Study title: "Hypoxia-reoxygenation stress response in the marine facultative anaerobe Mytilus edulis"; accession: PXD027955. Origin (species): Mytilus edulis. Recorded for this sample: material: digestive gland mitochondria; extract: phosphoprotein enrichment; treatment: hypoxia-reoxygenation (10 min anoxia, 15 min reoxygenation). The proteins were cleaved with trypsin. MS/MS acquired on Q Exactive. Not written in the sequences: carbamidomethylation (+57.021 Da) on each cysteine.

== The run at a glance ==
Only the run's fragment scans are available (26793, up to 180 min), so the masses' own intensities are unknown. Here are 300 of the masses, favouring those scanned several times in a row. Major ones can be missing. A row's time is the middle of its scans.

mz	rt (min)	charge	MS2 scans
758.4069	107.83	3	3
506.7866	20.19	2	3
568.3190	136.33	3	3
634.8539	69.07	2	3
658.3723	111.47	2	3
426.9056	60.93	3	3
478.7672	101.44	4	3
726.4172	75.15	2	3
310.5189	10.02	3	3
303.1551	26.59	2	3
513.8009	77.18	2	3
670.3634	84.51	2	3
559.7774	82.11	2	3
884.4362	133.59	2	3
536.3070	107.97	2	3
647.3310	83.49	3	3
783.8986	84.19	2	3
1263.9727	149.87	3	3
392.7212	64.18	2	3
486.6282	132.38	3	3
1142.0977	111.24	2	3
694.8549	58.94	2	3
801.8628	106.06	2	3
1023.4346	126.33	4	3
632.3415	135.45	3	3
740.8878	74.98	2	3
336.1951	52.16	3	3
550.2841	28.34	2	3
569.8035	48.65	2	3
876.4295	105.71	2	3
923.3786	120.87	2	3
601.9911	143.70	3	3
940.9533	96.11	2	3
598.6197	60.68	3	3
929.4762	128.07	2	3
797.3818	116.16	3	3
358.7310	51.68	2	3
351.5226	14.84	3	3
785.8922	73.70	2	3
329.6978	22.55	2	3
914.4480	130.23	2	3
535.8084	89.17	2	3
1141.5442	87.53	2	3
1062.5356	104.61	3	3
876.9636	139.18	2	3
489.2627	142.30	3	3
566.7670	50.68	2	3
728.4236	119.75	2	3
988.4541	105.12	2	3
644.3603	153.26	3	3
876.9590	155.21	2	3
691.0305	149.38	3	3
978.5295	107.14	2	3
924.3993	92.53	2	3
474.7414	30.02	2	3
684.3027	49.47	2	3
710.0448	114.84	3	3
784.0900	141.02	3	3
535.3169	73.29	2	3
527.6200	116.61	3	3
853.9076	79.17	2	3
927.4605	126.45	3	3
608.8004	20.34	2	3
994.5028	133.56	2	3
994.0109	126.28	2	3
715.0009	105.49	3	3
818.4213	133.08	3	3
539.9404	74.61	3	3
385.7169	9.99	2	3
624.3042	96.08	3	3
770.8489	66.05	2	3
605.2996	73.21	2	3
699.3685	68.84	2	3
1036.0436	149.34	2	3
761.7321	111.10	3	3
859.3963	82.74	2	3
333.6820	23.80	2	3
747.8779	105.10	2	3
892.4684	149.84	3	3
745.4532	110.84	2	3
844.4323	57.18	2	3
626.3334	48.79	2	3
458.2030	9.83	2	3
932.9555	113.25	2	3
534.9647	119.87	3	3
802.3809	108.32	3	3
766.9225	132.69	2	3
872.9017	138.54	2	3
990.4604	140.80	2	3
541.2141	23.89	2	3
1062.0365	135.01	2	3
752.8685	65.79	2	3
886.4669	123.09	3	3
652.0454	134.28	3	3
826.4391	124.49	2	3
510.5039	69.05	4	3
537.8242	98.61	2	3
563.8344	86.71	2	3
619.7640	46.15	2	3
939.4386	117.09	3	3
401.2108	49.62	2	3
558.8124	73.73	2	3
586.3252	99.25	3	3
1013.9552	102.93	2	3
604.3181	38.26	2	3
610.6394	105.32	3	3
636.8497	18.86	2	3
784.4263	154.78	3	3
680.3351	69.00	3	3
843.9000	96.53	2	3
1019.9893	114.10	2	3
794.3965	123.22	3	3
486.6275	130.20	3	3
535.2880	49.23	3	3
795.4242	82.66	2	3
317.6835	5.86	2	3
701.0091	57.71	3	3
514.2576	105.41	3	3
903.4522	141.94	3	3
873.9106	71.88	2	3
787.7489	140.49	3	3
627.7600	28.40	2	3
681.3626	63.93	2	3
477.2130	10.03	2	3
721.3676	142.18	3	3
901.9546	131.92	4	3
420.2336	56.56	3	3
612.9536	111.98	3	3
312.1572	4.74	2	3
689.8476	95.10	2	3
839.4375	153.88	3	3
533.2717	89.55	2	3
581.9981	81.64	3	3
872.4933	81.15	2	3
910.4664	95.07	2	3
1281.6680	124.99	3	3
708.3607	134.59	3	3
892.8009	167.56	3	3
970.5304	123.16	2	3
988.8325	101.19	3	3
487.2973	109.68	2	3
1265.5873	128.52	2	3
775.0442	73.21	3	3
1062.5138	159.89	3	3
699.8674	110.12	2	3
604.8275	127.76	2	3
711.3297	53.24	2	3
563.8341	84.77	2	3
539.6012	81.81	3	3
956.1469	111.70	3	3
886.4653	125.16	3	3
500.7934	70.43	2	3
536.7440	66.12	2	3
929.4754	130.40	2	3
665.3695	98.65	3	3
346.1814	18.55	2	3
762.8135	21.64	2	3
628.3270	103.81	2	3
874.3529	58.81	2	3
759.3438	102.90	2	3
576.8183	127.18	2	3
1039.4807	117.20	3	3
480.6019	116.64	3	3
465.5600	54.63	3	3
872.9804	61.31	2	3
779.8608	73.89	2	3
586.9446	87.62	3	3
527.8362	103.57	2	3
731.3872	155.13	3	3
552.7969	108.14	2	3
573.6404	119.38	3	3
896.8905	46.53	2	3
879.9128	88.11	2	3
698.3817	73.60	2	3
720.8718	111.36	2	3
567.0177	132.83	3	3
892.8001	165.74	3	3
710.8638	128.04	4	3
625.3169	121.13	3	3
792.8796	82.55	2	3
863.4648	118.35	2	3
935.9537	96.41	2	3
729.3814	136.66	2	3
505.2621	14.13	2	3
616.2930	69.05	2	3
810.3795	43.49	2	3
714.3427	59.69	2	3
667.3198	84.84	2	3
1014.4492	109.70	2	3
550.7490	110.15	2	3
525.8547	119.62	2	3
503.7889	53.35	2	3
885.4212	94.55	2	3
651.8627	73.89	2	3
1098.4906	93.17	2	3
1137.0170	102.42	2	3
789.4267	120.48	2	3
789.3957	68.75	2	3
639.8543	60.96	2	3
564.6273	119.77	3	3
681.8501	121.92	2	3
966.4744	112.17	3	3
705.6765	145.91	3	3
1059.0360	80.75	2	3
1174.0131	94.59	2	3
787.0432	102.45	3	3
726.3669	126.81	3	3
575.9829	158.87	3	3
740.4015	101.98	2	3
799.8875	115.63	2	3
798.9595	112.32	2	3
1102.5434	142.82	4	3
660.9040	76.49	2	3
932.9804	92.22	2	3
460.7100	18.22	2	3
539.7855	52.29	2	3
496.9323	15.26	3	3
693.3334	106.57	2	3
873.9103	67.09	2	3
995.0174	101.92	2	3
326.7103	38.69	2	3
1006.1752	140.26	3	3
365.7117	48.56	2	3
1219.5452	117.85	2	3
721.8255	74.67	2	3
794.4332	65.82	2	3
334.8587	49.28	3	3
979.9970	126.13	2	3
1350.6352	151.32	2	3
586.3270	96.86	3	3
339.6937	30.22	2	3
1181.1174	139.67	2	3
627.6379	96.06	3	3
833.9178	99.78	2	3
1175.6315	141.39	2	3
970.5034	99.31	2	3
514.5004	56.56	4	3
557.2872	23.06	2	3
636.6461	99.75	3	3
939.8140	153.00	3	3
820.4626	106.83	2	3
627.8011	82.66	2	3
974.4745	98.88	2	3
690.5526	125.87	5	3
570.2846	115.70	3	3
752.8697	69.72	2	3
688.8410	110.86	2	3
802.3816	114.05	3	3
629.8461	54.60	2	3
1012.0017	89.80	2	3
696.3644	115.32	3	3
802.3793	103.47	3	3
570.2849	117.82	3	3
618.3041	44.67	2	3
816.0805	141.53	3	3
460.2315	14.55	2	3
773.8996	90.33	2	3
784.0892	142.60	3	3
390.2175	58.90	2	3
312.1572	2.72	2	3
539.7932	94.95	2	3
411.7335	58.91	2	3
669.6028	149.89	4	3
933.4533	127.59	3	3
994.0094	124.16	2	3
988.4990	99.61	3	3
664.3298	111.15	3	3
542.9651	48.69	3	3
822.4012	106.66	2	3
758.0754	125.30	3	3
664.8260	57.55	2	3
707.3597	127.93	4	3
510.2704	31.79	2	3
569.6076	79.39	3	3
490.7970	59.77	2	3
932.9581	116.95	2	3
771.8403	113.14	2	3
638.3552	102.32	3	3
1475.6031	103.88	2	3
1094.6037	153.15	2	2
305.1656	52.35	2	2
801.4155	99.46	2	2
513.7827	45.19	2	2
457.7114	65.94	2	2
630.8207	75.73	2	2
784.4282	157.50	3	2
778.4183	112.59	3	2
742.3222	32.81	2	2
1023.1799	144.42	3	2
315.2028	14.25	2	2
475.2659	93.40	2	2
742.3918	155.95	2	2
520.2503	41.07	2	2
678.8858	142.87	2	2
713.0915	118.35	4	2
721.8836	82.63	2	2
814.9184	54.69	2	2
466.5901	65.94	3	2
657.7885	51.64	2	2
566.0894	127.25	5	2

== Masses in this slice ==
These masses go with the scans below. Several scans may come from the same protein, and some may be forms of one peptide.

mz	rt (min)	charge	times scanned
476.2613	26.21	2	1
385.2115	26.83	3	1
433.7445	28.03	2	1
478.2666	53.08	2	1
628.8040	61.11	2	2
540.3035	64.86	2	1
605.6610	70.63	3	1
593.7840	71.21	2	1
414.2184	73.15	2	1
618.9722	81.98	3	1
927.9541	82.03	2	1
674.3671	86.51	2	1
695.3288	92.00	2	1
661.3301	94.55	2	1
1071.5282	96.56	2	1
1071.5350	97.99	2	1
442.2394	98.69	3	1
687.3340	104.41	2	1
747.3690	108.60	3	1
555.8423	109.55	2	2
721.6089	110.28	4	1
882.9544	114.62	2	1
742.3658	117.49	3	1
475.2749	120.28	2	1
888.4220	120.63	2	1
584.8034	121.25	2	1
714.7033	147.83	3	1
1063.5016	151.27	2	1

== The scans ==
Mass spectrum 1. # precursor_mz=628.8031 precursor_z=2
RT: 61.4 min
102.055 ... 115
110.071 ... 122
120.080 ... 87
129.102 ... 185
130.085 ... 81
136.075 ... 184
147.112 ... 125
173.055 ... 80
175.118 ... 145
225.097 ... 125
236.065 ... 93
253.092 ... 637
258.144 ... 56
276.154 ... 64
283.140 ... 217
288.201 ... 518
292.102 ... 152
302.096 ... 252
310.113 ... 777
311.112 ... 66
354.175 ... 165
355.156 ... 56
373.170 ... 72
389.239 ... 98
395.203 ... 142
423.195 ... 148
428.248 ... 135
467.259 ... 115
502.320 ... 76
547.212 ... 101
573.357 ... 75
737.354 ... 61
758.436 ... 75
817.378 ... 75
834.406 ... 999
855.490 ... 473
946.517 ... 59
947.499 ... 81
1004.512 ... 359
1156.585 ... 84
Top hit: DHGLPGYNDIR
Estimated confidence: 99%
Other contenders: none in contention
Protein: NAD(P)H oxidase (H2O2-forming) (MEDL_7909, A0A8S3QDP3)
Identified fragments: 175.118 [y1], 288.201 [y2], 737.354 [y6], 834.406 [y7], 1004.512 [y9], 253.092 [b2], 310.113 [b3], 423.195 [b4], 817.378 [y7-NH3], 292.102 [b3-H2O], 225.097 [a2], 395.203 [a4], 547.212 [int(PGYND)], 110.071 [imm H], 136.075 [imm Y]

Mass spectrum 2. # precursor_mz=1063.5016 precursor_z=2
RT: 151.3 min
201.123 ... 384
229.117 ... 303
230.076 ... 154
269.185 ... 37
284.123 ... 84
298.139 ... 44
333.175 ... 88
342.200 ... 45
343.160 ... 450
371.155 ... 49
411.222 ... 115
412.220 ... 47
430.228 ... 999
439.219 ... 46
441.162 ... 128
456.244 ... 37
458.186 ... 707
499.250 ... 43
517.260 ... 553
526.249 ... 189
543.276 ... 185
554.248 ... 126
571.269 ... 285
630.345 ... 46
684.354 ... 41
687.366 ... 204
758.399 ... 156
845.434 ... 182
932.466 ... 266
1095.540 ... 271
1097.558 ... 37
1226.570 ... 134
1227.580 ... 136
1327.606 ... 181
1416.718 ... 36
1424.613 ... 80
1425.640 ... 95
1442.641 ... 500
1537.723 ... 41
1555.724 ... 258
Top hit: DLNDLIDTMYSSAGLSPGEK
Estimated confidence: 99%
Other contenders: none in contention
Protein: NAD(P)H oxidase (H2O2-forming) (MEDL_7909, A0A8S3QDP3)
Identified fragments: 333.175 [y3], 430.228 [y4], 517.260 [y5], 630.345 [y6], 687.366 [y7], 758.399 [y8], 845.434 [y9], 932.466 [y10], 1226.570 [y12], 1327.606 [y13], 1442.641 [y14], 1555.724 [y15], 229.117 [b2], 343.160 [b3], 458.186 [b4], 571.269 [b5], 684.354 [b6], 412.220 [y4-H2O], 499.250 [y5-H2O], 1537.723 [y15-H2O], 441.162 [b4-NH3], 554.248 [b5-NH3], 201.123 [a2], 543.276 [a5], 230.076 [int(ND)], 284.123 [int(PGE)], 342.200 [int(DLI)], 371.155 [int(SPGE)], 456.244 [int(LNDL)], 1227.580 [y12 isotope]

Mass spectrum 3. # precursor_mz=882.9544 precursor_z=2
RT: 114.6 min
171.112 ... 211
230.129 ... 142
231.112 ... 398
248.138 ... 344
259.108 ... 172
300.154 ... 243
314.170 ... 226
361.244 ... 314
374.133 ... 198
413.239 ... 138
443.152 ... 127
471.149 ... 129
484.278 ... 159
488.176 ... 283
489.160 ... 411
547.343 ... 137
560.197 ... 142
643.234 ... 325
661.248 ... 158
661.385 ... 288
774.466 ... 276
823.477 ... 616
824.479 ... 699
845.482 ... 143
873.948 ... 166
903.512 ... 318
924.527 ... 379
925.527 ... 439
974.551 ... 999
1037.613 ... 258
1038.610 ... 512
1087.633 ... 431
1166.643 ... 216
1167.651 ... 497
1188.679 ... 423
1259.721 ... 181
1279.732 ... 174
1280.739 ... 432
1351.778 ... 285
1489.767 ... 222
Top hit: QFDDATIAEINSVTLK
Estimated confidence: 99%
Other contenders: none in contention
Protein: NAD(P)H oxidase (H2O2-forming) (MEDL_7909, A0A8S3QDP3)
Identified fragments: 361.244 [y3], 547.343 [y5], 661.385 [y6], 774.466 [y7], 903.512 [y8], 974.551 [y9], 1087.633 [y10], 1188.679 [y11], 1259.721 [y12], 1489.767 [y14], 259.108 [b2-NH3], 374.133 [b3-NH3], 488.176 [b4-H2O], 489.160 [b4-NH3], 560.197 [b5-NH3], 661.248 [b6-NH3], 248.138 [a2], 873.948 [precursor-H2O++], 314.170 [int(IAE)]

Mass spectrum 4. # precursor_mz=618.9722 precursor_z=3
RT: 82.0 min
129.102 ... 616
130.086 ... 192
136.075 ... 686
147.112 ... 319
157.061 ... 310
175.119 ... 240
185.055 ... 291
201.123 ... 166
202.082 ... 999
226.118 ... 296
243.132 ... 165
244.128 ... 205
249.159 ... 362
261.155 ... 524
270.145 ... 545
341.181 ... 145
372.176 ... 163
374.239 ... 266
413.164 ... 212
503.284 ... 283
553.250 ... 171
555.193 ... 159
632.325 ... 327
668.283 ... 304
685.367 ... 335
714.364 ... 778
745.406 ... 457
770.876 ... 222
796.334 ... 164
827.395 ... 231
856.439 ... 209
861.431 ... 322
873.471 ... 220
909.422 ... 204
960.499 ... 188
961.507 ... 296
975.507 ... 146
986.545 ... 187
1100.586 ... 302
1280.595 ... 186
Top hit: SNLDMGHNLQLEELNK
Estimated confidence: 99%
Other contenders: none in contention
Protein: NAD(P)H oxidase (H2O2-forming) (MEDL_7909, A0A8S3QDP3)
Identified fragments: 147.112 [y1], 261.155 [y2], 374.239 [y3], 503.284 [y4], 632.325 [y5], 745.406 [y6], 873.471 [y7], 986.545 [y8], 1100.586 [y9], 770.876 [y13++], 202.082 [b2], 129.102 [y1-H2O], 130.086 [y1-NH3], 244.128 [y2-NH3], 856.439 [y7-NH3], 185.055 [b2-NH3], 413.164 [b4-NH3], 243.132 [int(LE)], 372.176 [int(LEE)]

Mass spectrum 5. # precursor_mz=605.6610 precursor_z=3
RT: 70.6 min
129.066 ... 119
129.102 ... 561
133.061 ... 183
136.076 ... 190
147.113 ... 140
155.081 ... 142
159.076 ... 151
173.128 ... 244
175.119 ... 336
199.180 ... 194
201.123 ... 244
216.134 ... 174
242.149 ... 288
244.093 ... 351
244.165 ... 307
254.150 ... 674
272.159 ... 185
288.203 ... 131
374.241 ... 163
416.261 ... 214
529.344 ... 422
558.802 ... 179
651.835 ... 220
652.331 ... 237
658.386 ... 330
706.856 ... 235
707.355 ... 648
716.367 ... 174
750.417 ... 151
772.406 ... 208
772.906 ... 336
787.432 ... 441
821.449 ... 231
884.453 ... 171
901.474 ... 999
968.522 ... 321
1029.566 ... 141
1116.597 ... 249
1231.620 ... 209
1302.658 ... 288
Top hit: ASLLQADSKNEELQIR
Estimated confidence: 99%
Other contenders: none in contention
Protein: COP9 signalosome complex subunit 4 (MEDL_24758, A0A8S3RWI4)
Identified fragments: 175.119 [y1], 288.203 [y2], 416.261 [y3], 529.344 [y4], 658.386 [y5], 787.432 [y6], 901.474 [y7], 1029.566 [y8], 1116.597 [y9], 558.802 [y9++], 1231.620 [y10], 1302.658 [y11], 651.835 [y11++], 772.406 [y13++], 159.076 [b2], 272.159 [b3], 884.453 [y7-NH3], 706.856 [y12-H2O++], 707.355 [y12-NH3++], 254.150 [b3-H2O], 244.165 [a3], 173.128 [int(SL-CO)], 201.123 [int(SL)], 216.134 [int(SK)], 242.149 [int(LQ)], 244.093 [int(NE)], 652.331 [y11++ isotope], 772.906 [y13++ isotope]

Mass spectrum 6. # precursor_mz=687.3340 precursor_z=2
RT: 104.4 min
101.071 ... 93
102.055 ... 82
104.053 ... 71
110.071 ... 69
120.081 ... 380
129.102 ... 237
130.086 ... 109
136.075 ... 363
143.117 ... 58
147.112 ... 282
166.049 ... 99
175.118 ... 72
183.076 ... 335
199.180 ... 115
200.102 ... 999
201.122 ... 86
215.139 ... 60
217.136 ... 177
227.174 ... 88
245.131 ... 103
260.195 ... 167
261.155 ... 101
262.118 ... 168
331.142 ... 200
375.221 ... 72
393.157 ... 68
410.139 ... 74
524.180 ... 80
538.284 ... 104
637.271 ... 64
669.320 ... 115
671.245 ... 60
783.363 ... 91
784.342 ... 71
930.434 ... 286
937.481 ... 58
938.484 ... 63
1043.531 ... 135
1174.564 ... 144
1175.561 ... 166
Top hit: AQMIFNMYDIK
Estimated confidence: 99%
Other contenders: none in contention
Protein: NAD(P)H oxidase (H2O2-forming) (MEDL_7909, A0A8S3QDP3)
Identified fragments: 147.112 [y1], 260.195 [y2], 375.221 [y3], 538.284 [y4], 669.320 [y5], 783.363 [y6], 930.434 [y7], 1174.564 [y9], 200.102 [b2], 331.142 [b3], 129.102 [y1-H2O], 130.086 [y1-NH3], 183.076 [b2-NH3], 217.136 [int(MI-CO)], 245.131 [int(MI)], 262.118 [int(FN)], 393.157 [int(FNM)], 410.139 [int(MYD)], 524.180 [int(NMYD)], 101.071 [imm Q], 104.053 [imm M], 120.081 [imm F], 136.075 [imm Y], 1175.561 [y9 isotope]

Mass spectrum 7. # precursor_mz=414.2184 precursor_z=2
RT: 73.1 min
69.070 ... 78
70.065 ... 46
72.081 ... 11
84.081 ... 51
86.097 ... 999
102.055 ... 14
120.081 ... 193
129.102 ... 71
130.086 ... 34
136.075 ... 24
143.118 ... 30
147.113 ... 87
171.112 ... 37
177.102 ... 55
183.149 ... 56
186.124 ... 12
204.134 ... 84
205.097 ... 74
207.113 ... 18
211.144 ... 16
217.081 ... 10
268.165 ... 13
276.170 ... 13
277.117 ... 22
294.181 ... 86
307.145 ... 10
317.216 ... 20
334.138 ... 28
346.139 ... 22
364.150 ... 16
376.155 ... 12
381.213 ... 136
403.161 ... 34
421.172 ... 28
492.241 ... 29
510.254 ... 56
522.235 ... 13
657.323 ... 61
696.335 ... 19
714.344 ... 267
Top hit: IGFESFK
Estimated confidence: 99%
Other contenders: none in contention
Protein: NAD(P)H oxidase (H2O2-forming) (MEDL_7909, A0A8S3QDP3)
Identified fragments: 147.113 [y1], 294.181 [y2], 381.213 [y3], 510.254 [y4], 657.323 [y5], 714.344 [y6], 171.112 [b2], 129.102 [y1-H2O], 130.086 [y1-NH3], 276.170 [y2-H2O], 492.241 [y4-H2O], 696.335 [y6-H2O], 143.118 [a2], 177.102 [int(GF-CO)], 205.097 [int(GF)], 217.081 [int(ES)], 277.117 [int(FE)], 334.138 [int(GFE)], 346.139 [int(FES-H2O)], 364.150 [int(FES)], 421.172 [int(GFES)], 84.081 [imm K-NH3], 86.097 [imm L/I], 102.055 [imm E], 120.081 [imm F]

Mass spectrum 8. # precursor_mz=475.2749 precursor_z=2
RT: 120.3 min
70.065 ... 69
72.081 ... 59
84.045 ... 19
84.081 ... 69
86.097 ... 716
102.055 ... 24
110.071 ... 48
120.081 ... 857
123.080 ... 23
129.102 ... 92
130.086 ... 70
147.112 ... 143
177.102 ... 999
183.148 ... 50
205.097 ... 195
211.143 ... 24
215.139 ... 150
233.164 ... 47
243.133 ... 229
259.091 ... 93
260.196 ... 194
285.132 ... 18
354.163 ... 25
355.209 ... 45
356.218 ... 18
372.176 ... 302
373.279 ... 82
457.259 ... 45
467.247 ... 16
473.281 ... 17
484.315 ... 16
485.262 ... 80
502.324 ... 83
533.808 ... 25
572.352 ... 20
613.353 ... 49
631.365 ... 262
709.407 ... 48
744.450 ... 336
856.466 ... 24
Top hit: GFLEEILK at M+1
Estimated confidence: 99%
Other contenders: none in contention
Protein: COP9 signalosome complex subunit 4 (MEDL_24758, A0A8S3RWI4)
Identified fragments: 147.112 [y1], 260.196 [y2], 373.279 [y3], 502.324 [y4], 631.365 [y5], 744.450 [y6], 205.097 [b2], 129.102 [y1-H2O], 130.086 [y1-NH3], 484.315 [y4-H2O], 613.353 [y5-H2O], 177.102 [a2], 215.139 [int(LE-CO)], 243.133 [int(LE)], 259.091 [int(EE)], 354.163 [int(LEE-H2O)], 356.218 [int(EIL)], 372.176 [int(LEE)], 485.262 [int(LEEI)], 84.045 [imm E-H2O], 84.081 [imm K-NH3], 86.097 [imm L/I], 102.055 [imm E], 120.081 [imm F]

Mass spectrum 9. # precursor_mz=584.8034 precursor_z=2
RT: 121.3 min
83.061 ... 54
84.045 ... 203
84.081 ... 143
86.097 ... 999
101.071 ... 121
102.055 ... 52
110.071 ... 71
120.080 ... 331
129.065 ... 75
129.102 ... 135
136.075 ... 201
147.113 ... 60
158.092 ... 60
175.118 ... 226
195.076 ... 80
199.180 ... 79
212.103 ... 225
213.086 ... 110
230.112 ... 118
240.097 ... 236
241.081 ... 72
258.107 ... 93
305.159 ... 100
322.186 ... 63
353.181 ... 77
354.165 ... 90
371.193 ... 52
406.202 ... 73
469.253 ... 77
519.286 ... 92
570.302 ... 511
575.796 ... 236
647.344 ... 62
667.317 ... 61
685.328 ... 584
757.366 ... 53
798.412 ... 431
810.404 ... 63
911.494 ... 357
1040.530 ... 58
Top hit: QELLDTFFR
Estimated confidence: 99%
Other contenders: none in contention
Protein: NAD(P)H oxidase (H2O2-forming) (MEDL_7909, A0A8S3QDP3)
Identified fragments: 175.118 [y1], 322.186 [y2], 469.253 [y3], 570.302 [y4], 685.328 [y5], 798.412 [y6], 911.494 [y7], 1040.530 [y8], 258.107 [b2], 371.193 [b3], 158.092 [y1-NH3], 305.159 [y2-NH3], 667.317 [y5-H2O], 240.097 [b2-H2O], 241.081 [b2-NH3], 353.181 [b3-H2O], 354.165 [b3-NH3], 101.071 [a1], 230.112 [a2], 575.796 [precursor-H2O++], 84.045 [imm E-H2O], 86.097 [imm L/I], 102.055 [imm E], 120.080 [imm F]

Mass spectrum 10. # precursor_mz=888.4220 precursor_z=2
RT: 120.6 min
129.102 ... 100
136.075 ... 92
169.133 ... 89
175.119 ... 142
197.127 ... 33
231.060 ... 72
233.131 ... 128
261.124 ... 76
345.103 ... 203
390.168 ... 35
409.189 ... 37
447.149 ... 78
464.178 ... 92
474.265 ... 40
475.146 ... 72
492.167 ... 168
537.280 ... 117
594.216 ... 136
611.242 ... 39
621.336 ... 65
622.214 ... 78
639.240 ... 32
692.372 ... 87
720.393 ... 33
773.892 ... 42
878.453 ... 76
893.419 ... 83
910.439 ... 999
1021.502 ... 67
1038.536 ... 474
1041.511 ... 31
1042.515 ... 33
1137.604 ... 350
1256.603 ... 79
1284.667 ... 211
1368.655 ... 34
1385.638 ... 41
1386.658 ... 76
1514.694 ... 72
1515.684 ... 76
Top hit: unassigned
Some peaks fit a peptide that may have been co-isolated: M[Oxidation]LEENTYWAFALDR (2+, m/z 887.91): 175.119 [y1], 261.124 [b2], 390.168 [b3], 474.265 [y4], 621.336 [y5], 692.372 [y6], 878.453 [y7], 1041.511 [y8], 1256.603 [y10], 1514.694 [y12]

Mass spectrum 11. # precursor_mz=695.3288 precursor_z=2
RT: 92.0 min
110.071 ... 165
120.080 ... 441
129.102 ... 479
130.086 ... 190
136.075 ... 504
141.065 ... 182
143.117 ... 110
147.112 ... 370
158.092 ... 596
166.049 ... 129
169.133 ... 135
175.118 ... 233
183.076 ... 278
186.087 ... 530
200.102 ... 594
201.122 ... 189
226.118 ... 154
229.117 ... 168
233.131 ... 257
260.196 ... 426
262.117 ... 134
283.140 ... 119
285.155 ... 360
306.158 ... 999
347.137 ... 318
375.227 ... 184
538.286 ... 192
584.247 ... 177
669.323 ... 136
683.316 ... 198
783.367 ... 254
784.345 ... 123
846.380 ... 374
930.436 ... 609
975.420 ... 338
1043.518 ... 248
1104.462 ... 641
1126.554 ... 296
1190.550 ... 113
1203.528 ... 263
Compared with scan 6, the neutral mass is about 15.99 Da heavier. The peaks in common include that scan's b2, y1, y2, y4, y5, y6 and y7. Shifted by that mass: scan 6's b3 to 347.137, y9 to 1190.550.
Top hit: AQM[Oxidation]IFNMYDIK
Estimated confidence: 99%
Other contenders: none in contention
Protein: NAD(P)H oxidase (H2O2-forming) (MEDL_7909, A0A8S3QDP3)
Identified fragments: 147.112 [y1], 260.196 [y2], 538.286 [y4], 669.323 [y5], 783.367 [y6], 930.436 [y7], 1043.518 [y8], 1190.550 [y9], 200.102 [b2], 347.137 [b3], 129.102 [y1-H2O], 130.086 [y1-NH3], 1126.554 [y9-CH4SO], 183.076 [b2-NH3], 283.140 [b3-CH4SO], 120.080 [imm F], 136.075 [imm Y]
Apparently also in the isolation window: NAVEEYVYDMR (2+, m/z 694.81): 175.118 [y1], 186.087 [b2], 285.155 [b3], 306.158 [y2], 584.247 [y4], 683.316 [y5], 846.380 [y6], 975.420 [y7], 1104.462 [y8], 1203.528 [y9]

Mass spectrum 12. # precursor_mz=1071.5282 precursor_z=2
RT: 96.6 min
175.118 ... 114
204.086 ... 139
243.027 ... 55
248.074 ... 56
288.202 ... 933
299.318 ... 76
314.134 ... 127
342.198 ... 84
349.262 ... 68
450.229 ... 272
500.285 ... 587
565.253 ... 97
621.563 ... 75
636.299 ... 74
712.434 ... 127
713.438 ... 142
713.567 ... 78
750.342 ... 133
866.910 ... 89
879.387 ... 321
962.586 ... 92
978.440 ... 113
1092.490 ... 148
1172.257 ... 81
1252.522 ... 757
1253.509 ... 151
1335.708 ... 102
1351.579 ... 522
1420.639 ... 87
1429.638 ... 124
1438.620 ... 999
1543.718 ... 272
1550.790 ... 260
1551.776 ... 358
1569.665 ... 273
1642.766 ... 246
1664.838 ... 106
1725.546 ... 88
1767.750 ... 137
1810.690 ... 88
Top hit: GMTSTLSEQ[Deamidated]EDHILVPDLR
Estimated confidence: 95%
Other contenders: none in contention
Protein: NAD(P)H oxidase (H2O2-forming) (MEDL_7909, A0A8S3QDP3)
Identified fragments: 175.118 [y1], 288.202 [y2], 500.285 [y4], 712.434 [y6], 962.586 [y8], 1335.708 [y11], 1551.776 [y13], 1664.838 [y14], 1543.718 [b14], 1642.766 [b15]

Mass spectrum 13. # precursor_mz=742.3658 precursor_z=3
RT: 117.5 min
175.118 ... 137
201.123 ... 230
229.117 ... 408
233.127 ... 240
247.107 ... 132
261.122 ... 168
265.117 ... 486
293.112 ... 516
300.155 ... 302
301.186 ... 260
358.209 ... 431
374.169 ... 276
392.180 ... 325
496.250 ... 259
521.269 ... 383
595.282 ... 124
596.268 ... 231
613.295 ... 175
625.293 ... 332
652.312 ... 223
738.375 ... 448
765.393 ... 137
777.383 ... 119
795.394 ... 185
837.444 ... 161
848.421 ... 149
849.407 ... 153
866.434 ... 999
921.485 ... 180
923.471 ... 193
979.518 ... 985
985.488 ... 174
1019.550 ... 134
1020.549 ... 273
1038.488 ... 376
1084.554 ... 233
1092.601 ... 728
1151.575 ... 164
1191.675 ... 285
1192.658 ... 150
Top hit: QQLNEISPYIDGTLMYGPGK at M+1
Estimated confidence: 90%
Other contenders: none in contention
Protein: NAD(P)H oxidase (H2O2-forming) (MEDL_7909, A0A8S3QDP3)
Identified fragments: 301.186 [y3], 358.209 [y4], 521.269 [y5], 652.312 [y6], 765.393 [y7], 866.434 [y8], 923.471 [y9], 1038.488 [y10], 1151.575 [y11], 613.295 [b5], 848.421 [y8-H2O], 849.407 [y8-NH3], 595.282 [b5-H2O], 596.268 [b5-NH3], 795.394 [b7-H2O], 392.180 [int(YID)]

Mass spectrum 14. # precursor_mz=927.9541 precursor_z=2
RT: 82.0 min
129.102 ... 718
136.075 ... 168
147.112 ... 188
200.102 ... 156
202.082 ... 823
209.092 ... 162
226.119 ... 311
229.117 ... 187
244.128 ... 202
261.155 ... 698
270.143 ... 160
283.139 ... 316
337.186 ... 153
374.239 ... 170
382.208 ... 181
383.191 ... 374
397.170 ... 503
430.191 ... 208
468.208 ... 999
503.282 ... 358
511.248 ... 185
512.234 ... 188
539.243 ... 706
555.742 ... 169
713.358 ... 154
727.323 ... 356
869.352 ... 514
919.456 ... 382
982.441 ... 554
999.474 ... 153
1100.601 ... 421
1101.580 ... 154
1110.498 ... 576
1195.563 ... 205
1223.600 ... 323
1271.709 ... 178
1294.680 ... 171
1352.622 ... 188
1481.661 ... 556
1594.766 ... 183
The same neutral mass as scan 4, at another charge and at about the same time. Recurring here: that scan's b2, y1, y2, y3, y4 and y9.
Top hit: SNLDMGHNLQLEELNK
Estimated confidence: 99%
Other contenders: none in contention
Protein: NAD(P)H oxidase (H2O2-forming) (MEDL_7909, A0A8S3QDP3)
Identified fragments: 147.112 [y1], 261.155 [y2], 374.239 [y3], 503.282 [y4], 1100.601 [y9], 1294.680 [y11], 713.358 [y12++], 202.082 [b2], 430.191 [b4], 869.352 [b8], 982.441 [b9], 1110.498 [b10], 1352.622 [b12], 1481.661 [b13], 1594.766 [b14], 129.102 [y1-H2O], 244.128 [y2-NH3], 229.117 [int(LD)]

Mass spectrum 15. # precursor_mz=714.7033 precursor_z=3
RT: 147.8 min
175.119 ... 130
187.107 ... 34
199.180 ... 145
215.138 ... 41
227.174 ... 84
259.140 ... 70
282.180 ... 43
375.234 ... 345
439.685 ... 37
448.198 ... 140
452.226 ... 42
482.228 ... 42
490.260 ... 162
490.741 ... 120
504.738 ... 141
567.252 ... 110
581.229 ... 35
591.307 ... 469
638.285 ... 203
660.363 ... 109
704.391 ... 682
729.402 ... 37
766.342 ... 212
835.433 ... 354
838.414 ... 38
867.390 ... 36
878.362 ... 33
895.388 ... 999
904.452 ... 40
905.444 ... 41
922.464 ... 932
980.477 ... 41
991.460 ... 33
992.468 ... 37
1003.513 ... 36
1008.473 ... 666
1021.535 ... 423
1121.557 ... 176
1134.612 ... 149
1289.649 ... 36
Top hit: SNIHDAQEILVSMITDVTR
Estimated confidence: 99%
Other contenders: none in contention
Protein: Chloride channel CLIC-like protein 1 (MEDL_60750, A0A8S3UUC5)
Identified fragments: 175.119 [y1], 375.234 [y3], 490.260 [y4], 591.307 [y5], 704.391 [y6], 835.433 [y7], 922.464 [y8], 1021.535 [y9], 1134.612 [y10], 452.226 [b4], 567.252 [b5], 638.285 [b6], 766.342 [b7], 895.388 [b8], 448.198 [b8++], 1008.473 [b9], 504.738 [b9++], 1121.557 [b10], 259.140 [y2-NH3], 904.452 [y8-H2O], 905.444 [y8-NH3], 1003.513 [y9-H2O], 878.362 [b8-NH3], 439.685 [b8-NH3++], 1289.649 [b12-H2O], 867.390 [a8], 980.477 [a9], 187.107 [int(VS)], 199.180 [int(IL-CO)], 215.138 [int(IT)], 227.174 [int(IL)]

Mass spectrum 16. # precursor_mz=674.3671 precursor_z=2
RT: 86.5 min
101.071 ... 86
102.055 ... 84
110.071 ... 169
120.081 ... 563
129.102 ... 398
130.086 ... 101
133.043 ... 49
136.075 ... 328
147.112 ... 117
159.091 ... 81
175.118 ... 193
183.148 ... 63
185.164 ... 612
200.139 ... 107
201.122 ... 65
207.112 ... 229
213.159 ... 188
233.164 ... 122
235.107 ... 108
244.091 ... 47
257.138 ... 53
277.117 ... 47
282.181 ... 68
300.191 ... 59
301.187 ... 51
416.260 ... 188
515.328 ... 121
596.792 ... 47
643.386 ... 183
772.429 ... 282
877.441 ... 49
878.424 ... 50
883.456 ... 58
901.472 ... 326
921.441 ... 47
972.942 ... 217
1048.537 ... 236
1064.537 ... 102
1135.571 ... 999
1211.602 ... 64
Top hit: VISFEEQVGAIR
Estimated confidence: 99%
Other contenders: none in contention
Protein: COP9 signalosome complex subunit 4 (MEDL_24758, A0A8S3RWI4)
Identified fragments: 175.118 [y1], 416.260 [y4], 515.328 [y5], 643.386 [y6], 772.429 [y7], 901.472 [y8], 1048.537 [y9], 1135.571 [y10], 213.159 [b2], 300.191 [b3], 883.456 [y8-H2O], 282.181 [b3-H2O], 185.164 [a2], 201.122 [int(IS)], 207.112 [int(SF-CO)], 235.107 [int(SF)], 277.117 [int(FE)], 101.071 [imm Q], 102.055 [imm E], 120.081 [imm F]

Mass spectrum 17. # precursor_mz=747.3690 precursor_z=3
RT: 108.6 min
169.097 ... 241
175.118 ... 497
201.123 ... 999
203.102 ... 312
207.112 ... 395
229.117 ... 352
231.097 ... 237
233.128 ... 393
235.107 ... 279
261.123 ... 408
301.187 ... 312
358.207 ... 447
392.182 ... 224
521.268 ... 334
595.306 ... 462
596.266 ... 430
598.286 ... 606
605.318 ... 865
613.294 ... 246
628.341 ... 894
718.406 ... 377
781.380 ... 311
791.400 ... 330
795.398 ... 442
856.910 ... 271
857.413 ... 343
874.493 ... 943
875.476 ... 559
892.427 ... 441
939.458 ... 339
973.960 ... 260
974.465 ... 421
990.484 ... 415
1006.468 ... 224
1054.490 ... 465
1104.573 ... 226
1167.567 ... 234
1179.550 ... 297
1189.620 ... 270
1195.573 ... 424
Top hit: QQLNEISPYIDGTLM[Oxidation]YGPGK
Estimated confidence: 90%
Other contenders: none in contention
Protein: NAD(P)H oxidase (H2O2-forming) (MEDL_7909, A0A8S3QDP3)
Identified fragments: 301.187 [y3], 358.207 [y4], 521.268 [y5], 781.380 [y7], 939.458 [y9], 1054.490 [y10], 1167.567 [y11], 613.294 [b5], 990.484 [y10-CH4SO], 596.266 [b5-NH3], 795.398 [b7-H2O], 392.182 [int(YID)]

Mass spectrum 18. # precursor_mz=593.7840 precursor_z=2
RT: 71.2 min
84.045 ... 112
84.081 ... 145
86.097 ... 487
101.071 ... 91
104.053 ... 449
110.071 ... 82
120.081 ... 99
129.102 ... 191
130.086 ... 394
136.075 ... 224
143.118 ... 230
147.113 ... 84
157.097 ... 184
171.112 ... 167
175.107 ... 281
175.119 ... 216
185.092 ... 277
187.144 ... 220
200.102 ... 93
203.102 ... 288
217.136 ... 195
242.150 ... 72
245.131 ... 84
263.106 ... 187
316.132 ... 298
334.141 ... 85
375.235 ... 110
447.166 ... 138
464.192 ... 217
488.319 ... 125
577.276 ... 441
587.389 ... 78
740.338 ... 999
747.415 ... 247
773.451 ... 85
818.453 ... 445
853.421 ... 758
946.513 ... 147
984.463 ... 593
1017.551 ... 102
Top hit: TTMLYICER
Estimated confidence: 99%
Other contenders: none in contention
Protein: NAD(P)H oxidase (H2O2-forming) (MEDL_7909, A0A8S3QDP3)
Identified fragments: 175.119 [y1], 464.192 [y3], 577.276 [y4], 740.338 [y5], 853.421 [y6], 984.463 [y7], 203.102 [b2], 334.141 [b3], 447.166 [y3-NH3], 185.092 [b2-H2O], 316.132 [b3-H2O], 175.107 [a2], 217.136 [int(ML-CO)], 245.131 [int(ML)], 84.045 [imm E-H2O], 86.097 [imm L/I], 104.053 [imm M], 136.075 [imm Y]

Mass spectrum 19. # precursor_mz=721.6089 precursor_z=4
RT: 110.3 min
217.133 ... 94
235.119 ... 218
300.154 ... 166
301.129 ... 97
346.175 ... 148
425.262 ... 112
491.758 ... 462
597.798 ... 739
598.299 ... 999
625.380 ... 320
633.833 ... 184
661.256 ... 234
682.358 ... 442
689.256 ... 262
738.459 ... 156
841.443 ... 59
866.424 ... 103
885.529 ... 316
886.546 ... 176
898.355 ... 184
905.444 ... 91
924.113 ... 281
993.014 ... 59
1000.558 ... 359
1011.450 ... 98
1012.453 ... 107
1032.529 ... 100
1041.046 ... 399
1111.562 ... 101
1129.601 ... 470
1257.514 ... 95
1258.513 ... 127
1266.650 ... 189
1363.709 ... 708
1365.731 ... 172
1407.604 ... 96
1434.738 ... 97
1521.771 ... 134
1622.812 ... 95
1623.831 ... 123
Top hit: LGDSEYHPFTLTSAPHEDFLSLHIR at M+1
Estimated confidence: 99%
Other contenders: none in contention
Protein: NAD(P)H oxidase (H2O2-forming) (MEDL_7909, A0A8S3QDP3)
Identified fragments: 425.262 [y3], 625.380 [y5], 738.459 [y6], 885.529 [y7], 1000.558 [y8], 1129.601 [y9], 1266.650 [y10], 633.833 [y10++], 1363.709 [y11], 682.358 [y11++], 1434.738 [y12], 1521.771 [y13], 1622.812 [y14], 1041.046 [y18++], 866.424 [y22+++], 1032.529 [y18-NH3++], 235.119 [int(HP)], 301.129 [int(YH)], 346.175 [int(PFT)]

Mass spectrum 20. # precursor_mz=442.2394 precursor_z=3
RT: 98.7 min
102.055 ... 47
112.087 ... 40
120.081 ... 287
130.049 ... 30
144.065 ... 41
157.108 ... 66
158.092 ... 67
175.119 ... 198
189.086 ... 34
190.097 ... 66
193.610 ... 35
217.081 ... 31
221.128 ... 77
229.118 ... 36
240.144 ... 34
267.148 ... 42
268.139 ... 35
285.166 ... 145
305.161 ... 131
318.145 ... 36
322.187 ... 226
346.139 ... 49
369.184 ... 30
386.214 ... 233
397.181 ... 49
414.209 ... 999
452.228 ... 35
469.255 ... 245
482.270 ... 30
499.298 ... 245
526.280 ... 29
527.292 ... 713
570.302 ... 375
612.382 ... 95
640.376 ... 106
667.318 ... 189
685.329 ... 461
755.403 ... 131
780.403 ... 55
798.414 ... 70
Relative to scan 9, this peptide measures about 156.10 Da heavier. Recurring here: that scan's y1, y2, y3, y4, y5 and y6. Shifted by that mass: that scan's b2 to 414.209 (b3 here), b3 to 527.292 (b4 here).
Top hit: RQELLDTFFR
Estimated confidence: 99%
Other contenders: none in contention
Protein: NAD(P)H oxidase (H2O2-forming) (MEDL_7909, A0A8S3QDP3)
Identified fragments: 175.119 [y1], 322.187 [y2], 469.255 [y3], 570.302 [y4], 685.329 [y5], 798.414 [y6], 285.166 [b2], 414.209 [b3], 527.292 [b4], 640.376 [b5], 755.403 [b6], 157.108 [y1-H2O], 158.092 [y1-NH3], 305.161 [y2-NH3], 452.228 [y3-NH3], 667.318 [y5-H2O], 780.403 [y6-H2O], 268.139 [b2-NH3], 397.181 [b3-NH3], 386.214 [a3], 499.298 [a4], 612.382 [a5], 189.086 [int(DT-CO)], 217.081 [int(DT)], 229.118 [int(LD)], 102.055 [imm E], 112.087 [imm R-NH3], 120.081 [imm F]

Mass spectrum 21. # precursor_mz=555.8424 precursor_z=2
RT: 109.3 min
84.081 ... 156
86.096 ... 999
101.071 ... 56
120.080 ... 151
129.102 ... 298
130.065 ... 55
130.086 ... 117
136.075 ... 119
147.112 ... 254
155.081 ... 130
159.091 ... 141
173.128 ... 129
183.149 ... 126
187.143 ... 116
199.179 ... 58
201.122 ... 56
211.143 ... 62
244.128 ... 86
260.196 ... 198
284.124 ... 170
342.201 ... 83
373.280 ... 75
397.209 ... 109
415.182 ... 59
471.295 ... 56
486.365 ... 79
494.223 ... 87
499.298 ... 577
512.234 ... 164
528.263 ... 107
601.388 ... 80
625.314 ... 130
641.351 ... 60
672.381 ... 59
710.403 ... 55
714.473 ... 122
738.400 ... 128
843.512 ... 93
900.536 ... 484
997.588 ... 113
Top hit: LPGEIDLILK
Estimated confidence: 99%
Other contenders: none in contention
Protein: NAD(P)H oxidase (H2O2-forming) (MEDL_7909, A0A8S3QDP3)
Identified fragments: 147.112 [y1], 260.196 [y2], 373.280 [y3], 486.365 [y4], 601.388 [y5], 714.473 [y6], 843.512 [y7], 900.536 [y8], 997.588 [y9], 499.298 [y9++], 211.143 [b2], 397.209 [b4], 625.314 [b6], 738.400 [b7], 129.102 [y1-H2O], 130.086 [y1-NH3], 183.149 [a2], 710.403 [a7], 155.081 [int(PG)], 284.124 [int(PGE)], 342.201 [int(IDL)], 415.182 [int(GEID)], 512.234 [int(PGEID)], 84.081 [imm K-NH3], 86.096 [imm L/I]

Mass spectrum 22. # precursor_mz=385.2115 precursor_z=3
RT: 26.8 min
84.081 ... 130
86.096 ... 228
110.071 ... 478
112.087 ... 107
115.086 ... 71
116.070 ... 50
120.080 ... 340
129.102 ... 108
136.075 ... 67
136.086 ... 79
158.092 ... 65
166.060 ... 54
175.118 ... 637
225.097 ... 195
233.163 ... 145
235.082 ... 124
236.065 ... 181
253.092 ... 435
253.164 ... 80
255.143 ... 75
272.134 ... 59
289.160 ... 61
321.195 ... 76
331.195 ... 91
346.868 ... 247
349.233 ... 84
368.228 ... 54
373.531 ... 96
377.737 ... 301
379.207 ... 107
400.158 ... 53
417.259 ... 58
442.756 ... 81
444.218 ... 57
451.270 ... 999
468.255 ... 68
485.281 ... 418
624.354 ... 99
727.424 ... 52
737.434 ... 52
Top hit: DHFLRPVNR
Estimated confidence: 99%
Other contenders: none in contention
Protein: NAD(P)H oxidase (H2O2-forming) (MEDL_7909, A0A8S3QDP3)
Identified fragments: 175.118 [y1], 289.160 [y2], 485.281 [y4], 321.195 [y5++], 377.737 [y6++], 451.270 [y7++], 346.868 [y8+++], 253.092 [b2], 400.158 [b3], 158.092 [y1-NH3], 272.134 [y2-NH3], 468.255 [y4-NH3], 624.354 [y5-NH3], 737.434 [y6-NH3], 442.756 [y7-NH3++], 235.082 [b2-H2O], 225.097 [a2], 379.207 [precursor-H2O+++], 417.259 [int(FLR)], 86.096 [imm L/I], 110.071 [imm H], 112.087 [imm R-NH3], 120.080 [imm F]

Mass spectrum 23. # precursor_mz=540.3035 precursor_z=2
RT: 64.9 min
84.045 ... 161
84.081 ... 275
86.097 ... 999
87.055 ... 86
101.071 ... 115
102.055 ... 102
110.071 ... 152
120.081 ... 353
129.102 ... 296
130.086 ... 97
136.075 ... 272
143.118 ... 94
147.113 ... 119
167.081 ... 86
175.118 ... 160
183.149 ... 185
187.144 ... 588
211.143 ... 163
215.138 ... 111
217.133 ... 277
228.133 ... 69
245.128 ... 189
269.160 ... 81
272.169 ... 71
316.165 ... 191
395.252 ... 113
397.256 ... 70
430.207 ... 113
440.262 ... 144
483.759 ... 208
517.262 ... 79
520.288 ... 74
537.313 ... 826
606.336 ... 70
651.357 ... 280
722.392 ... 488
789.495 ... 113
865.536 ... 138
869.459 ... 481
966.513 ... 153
Top hit: LPFANPPAPR
Estimated confidence: 99%
Other contenders: none in contention
Protein: NAD(P)H oxidase (H2O2-forming) (MEDL_7909, A0A8S3QDP3)
Identified fragments: 175.118 [y1], 272.169 [y2], 440.262 [y4], 537.313 [y5], 269.160 [y5++], 651.357 [y6], 722.392 [y7], 869.459 [y8], 966.513 [y9], 483.759 [y9++], 211.143 [b2], 520.288 [y5-NH3], 183.149 [a2], 217.133 [int(PF-CO)], 245.128 [int(PF)], 316.165 [int(PFA)], 430.207 [int(PFAN)], 86.097 [imm L/I], 87.055 [imm N], 120.081 [imm F]

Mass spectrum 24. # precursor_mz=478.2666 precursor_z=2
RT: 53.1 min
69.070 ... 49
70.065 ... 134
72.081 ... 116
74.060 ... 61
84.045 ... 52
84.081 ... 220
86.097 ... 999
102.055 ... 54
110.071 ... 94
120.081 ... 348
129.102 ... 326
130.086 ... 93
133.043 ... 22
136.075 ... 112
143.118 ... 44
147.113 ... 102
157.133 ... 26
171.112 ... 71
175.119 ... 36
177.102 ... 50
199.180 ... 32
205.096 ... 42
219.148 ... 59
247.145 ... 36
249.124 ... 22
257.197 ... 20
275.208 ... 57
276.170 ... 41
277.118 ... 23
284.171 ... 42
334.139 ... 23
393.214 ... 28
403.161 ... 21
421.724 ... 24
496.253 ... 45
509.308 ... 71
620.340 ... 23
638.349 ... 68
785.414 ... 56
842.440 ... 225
Relative to scan 7, the neutral mass is about 128.10 Da heavier. The peaks in common include scan 7's b2 and y1. Shifted by that mass: that scan's y3 to 509.308 (y4 here), y4 to 638.349 (y5 here), y5 to 785.414 (y6 here), y6 to 842.440 (y7 here).
Top hit: IGFESFKK
Estimated confidence: 99%
Other contenders: none in contention
Protein: NAD(P)H oxidase (H2O2-forming) (MEDL_7909, A0A8S3QDP3)
Identified fragments: 147.113 [y1], 275.208 [y2], 509.308 [y4], 638.349 [y5], 785.414 [y6], 393.214 [y6++], 842.440 [y7], 421.724 [y7++], 171.112 [b2], 129.102 [y1-H2O], 130.086 [y1-NH3], 257.197 [y2-H2O], 620.340 [y5-H2O], 143.118 [a2], 177.102 [int(GF-CO)], 205.096 [int(GF)], 249.124 [int(FE-CO)], 276.170 [int(FK)], 277.118 [int(FE)], 334.139 [int(GFE)], 84.045 [imm E-H2O], 84.081 [imm K-NH3], 86.097 [imm L/I], 102.055 [imm E], 120.081 [imm F]

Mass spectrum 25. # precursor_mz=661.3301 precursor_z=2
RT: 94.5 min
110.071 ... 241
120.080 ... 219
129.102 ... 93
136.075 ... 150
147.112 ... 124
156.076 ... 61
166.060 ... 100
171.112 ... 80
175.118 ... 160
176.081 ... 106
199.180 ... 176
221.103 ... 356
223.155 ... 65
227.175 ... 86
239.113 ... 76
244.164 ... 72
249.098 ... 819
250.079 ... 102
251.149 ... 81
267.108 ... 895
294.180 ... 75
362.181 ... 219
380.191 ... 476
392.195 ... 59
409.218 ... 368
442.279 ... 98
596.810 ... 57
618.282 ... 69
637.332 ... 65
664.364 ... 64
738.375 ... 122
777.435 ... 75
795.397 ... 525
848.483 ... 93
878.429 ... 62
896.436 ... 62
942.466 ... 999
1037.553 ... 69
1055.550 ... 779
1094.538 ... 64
Top hit: EHLFGTLDFSR
Estimated confidence: 99%
Other contenders: none in contention
Protein: NAD(P)H oxidase (H2O2-forming) (MEDL_7909, A0A8S3QDP3)
Identified fragments: 175.118 [y1], 409.218 [y3], 637.332 [y5], 738.375 [y6], 795.397 [y7], 942.466 [y8], 1055.550 [y9], 596.810 [y10++], 267.108 [b2], 380.191 [b3], 392.195 [y3-NH3], 249.098 [b2-H2O], 362.181 [b3-H2O], 239.113 [a2], 223.155 [int(HL-CO)], 251.149 [int(HL)], 110.071 [imm H], 120.080 [imm F]

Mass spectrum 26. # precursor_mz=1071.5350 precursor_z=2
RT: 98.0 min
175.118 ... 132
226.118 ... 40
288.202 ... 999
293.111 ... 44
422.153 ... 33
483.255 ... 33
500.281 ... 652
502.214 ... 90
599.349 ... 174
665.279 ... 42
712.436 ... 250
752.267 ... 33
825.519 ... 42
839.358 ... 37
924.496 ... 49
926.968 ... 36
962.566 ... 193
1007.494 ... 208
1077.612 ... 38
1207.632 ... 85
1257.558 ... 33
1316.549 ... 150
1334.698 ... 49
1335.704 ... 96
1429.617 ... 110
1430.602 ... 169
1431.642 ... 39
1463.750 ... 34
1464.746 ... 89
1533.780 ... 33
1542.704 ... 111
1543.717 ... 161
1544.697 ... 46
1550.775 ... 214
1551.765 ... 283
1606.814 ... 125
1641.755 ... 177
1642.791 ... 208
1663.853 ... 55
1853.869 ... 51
Top hit: GMTSTLSEQEDHILVPDLR at M+1
Estimated confidence: 99%
Other contenders: none in contention
Protein: NAD(P)H oxidase (H2O2-forming) (MEDL_7909, A0A8S3QDP3)
Identified fragments: 175.118 [y1], 288.202 [y2], 500.281 [y4], 599.349 [y5], 712.436 [y6], 825.519 [y7], 962.566 [y8], 1077.612 [y9], 1334.698 [y11], 1463.750 [y12], 1550.775 [y13], 1663.853 [y14], 1316.549 [b12], 1429.617 [b13], 1542.704 [b14], 1641.755 [b15], 1853.869 [b17], 483.255 [y4-NH3], 1335.704 [y11 isotope], 1464.746 [y12 isotope], 1543.717 [b14 isotope], 1551.765 [y13 isotope]

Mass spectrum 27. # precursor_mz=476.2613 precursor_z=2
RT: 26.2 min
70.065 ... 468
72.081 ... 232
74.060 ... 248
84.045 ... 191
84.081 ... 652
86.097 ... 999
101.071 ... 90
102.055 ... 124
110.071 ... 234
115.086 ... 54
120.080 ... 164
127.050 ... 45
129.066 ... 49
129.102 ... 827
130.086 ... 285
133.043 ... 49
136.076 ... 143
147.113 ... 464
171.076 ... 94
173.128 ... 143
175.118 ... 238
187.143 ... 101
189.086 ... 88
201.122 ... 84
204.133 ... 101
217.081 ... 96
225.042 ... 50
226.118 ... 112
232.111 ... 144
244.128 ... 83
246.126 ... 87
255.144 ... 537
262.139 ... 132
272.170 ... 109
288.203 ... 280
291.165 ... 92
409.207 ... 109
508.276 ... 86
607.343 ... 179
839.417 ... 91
Top hit: TDKVVFDK
Estimated confidence: 99%
Other contenders: none in contention
Protein: NAD(P)H oxidase (H2O2-forming) (MEDL_7909, A0A8S3QDP3)
Identified fragments: 147.113 [y1], 262.139 [y2], 409.207 [y3], 508.276 [y4], 607.343 [y5], 217.081 [b2], 129.102 [y1-H2O], 130.086 [y1-NH3], 244.128 [y2-H2O], 246.126 [y4-NH3++], 74.060 [a1], 189.086 [a2], 72.081 [imm V], 84.081 [imm K-NH3], 120.080 [imm F]

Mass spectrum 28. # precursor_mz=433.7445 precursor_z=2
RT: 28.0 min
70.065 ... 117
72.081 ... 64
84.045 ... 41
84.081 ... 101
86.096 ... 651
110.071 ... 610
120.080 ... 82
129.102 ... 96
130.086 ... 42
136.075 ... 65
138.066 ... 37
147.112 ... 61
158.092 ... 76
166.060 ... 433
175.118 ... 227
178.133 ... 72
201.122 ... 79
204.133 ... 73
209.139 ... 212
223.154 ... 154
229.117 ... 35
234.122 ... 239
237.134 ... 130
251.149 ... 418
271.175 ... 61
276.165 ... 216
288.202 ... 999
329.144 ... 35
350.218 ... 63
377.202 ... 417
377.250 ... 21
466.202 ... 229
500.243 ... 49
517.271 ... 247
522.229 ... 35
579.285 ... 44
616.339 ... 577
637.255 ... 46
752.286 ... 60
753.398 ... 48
Top hit: IHVNDLR
Estimated confidence: 98%
Other contenders: none in contention
Protein: NAD(P)H oxidase (H2O2-forming) (MEDL_7909, A0A8S3QDP3)
Identified fragments: 175.118 [y1], 288.202 [y2], 517.271 [y4], 616.339 [y5], 753.398 [y6], 377.202 [y6++], 251.149 [b2], 350.218 [b3], 579.285 [b5], 158.092 [y1-NH3], 271.175 [y2-NH3], 500.243 [y4-NH3], 223.154 [a2], 201.122 [int(DL-CO)], 209.139 [int(HV-CO)], 229.117 [int(DL)], 237.134 [int(HV)], 329.144 [int(VND)], 466.202 [int(HVND)], 72.081 [imm V], 86.096 [imm L/I], 110.071 [imm H]

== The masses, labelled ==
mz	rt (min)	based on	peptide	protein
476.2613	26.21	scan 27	TDKVVFDK	NAD(P)H oxidase (H2O2-forming) (A0A8S3QDP3)
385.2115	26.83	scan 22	DHFLRPVNR	NAD(P)H oxidase (H2O2-forming) (A0A8S3QDP3)
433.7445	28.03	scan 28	IHVNDLR	NAD(P)H oxidase (H2O2-forming) (A0A8S3QDP3)
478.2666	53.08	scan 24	IGFESFKK	NAD(P)H oxidase (H2O2-forming) (A0A8S3QDP3)
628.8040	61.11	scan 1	DHGLPGYNDIR	NAD(P)H oxidase (H2O2-forming) (A0A8S3QDP3)
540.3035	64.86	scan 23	LPFANPPAPR	NAD(P)H oxidase (H2O2-forming) (A0A8S3QDP3)
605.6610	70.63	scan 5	ASLLQADSKNEELQIR	COP9 signalosome complex subunit 4 (A0A8S3RWI4)
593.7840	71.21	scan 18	TTMLYICER	NAD(P)H oxidase (H2O2-forming) (A0A8S3QDP3)
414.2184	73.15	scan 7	IGFESFK	NAD(P)H oxidase (H2O2-forming) (A0A8S3QDP3)
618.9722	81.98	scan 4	SNLDMGHNLQLEELNK	NAD(P)H oxidase (H2O2-forming) (A0A8S3QDP3)
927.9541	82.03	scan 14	SNLDMGHNLQLEELNK	NAD(P)H oxidase (H2O2-forming) (A0A8S3QDP3)
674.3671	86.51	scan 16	VISFEEQVGAIR	COP9 signalosome complex subunit 4 (A0A8S3RWI4)
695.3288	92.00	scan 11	AQM[Oxidation]IFNMYDIK	NAD(P)H oxidase (H2O2-forming) (A0A8S3QDP3)
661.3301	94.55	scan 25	EHLFGTLDFSR	NAD(P)H oxidase (H2O2-forming) (A0A8S3QDP3)
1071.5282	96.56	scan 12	GMTSTLSEQ[Deamidated]EDHILVPDLR	NAD(P)H oxidase (H2O2-forming) (A0A8S3QDP3)
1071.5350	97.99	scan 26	GMTSTLSEQEDHILVPDLR at M+1	NAD(P)H oxidase (H2O2-forming) (A0A8S3QDP3)
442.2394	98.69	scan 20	RQELLDTFFR	NAD(P)H oxidase (H2O2-forming) (A0A8S3QDP3)
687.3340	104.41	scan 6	AQMIFNMYDIK	NAD(P)H oxidase (H2O2-forming) (A0A8S3QDP3)
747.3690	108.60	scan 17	QQLNEISPYIDGTLM[Oxidation]YGPGK	NAD(P)H oxidase (H2O2-forming) (A0A8S3QDP3)
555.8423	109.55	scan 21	LPGEIDLILK	NAD(P)H oxidase (H2O2-forming) (A0A8S3QDP3)
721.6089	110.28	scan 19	LGDSEYHPFTLTSAPHEDFLSLHIR at M+1	NAD(P)H oxidase (H2O2-forming) (A0A8S3QDP3)
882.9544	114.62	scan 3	QFDDATIAEINSVTLK	NAD(P)H oxidase (H2O2-forming) (A0A8S3QDP3)
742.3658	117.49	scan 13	QQLNEISPYIDGTLMYGPGK at M+1	NAD(P)H oxidase (H2O2-forming) (A0A8S3QDP3)
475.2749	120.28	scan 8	GFLEEILK at M+1	COP9 signalosome complex subunit 4 (A0A8S3RWI4)
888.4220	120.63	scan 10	not assigned	-
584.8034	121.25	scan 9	QELLDTFFR	NAD(P)H oxidase (H2O2-forming) (A0A8S3QDP3)
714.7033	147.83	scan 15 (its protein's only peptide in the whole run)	SNIHDAQEILVSMITDVTR	Chloride channel CLIC-like protein 1 (A0A8S3UUC5) (rests on one peptide)
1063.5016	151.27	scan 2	DLNDLIDTMYSSAGLSPGEK	NAD(P)H oxidase (H2O2-forming) (A0A8S3QDP3)

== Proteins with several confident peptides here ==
- Scans 1, 2, 3, 4, 6, 7, 9, 11, 12, 13, 14, 17, 18, 19, 20, 21, 22, 23, 24, 25, 26, 27 and 28: 19 peptides of NAD(P)H oxidase (H2O2-forming) (MEDL_7909, A0A8S3QDP3). These scans cover residues 159-178, 213-231, 416-445, 458-468, 562-577, 705-712, 717-723, 759-768, 813-822, 834-849, 909-919, 948-975, 1332-1356 and 1484-1492 of its 1571 residues.
- Scans 5, 8 and 16: 3 peptides of COP9 signalosome complex subunit 4 (MEDL_24758, A0A8S3RWI4). These scans cover residues 541-548, 609-620 and 684-699 of its 920 residues.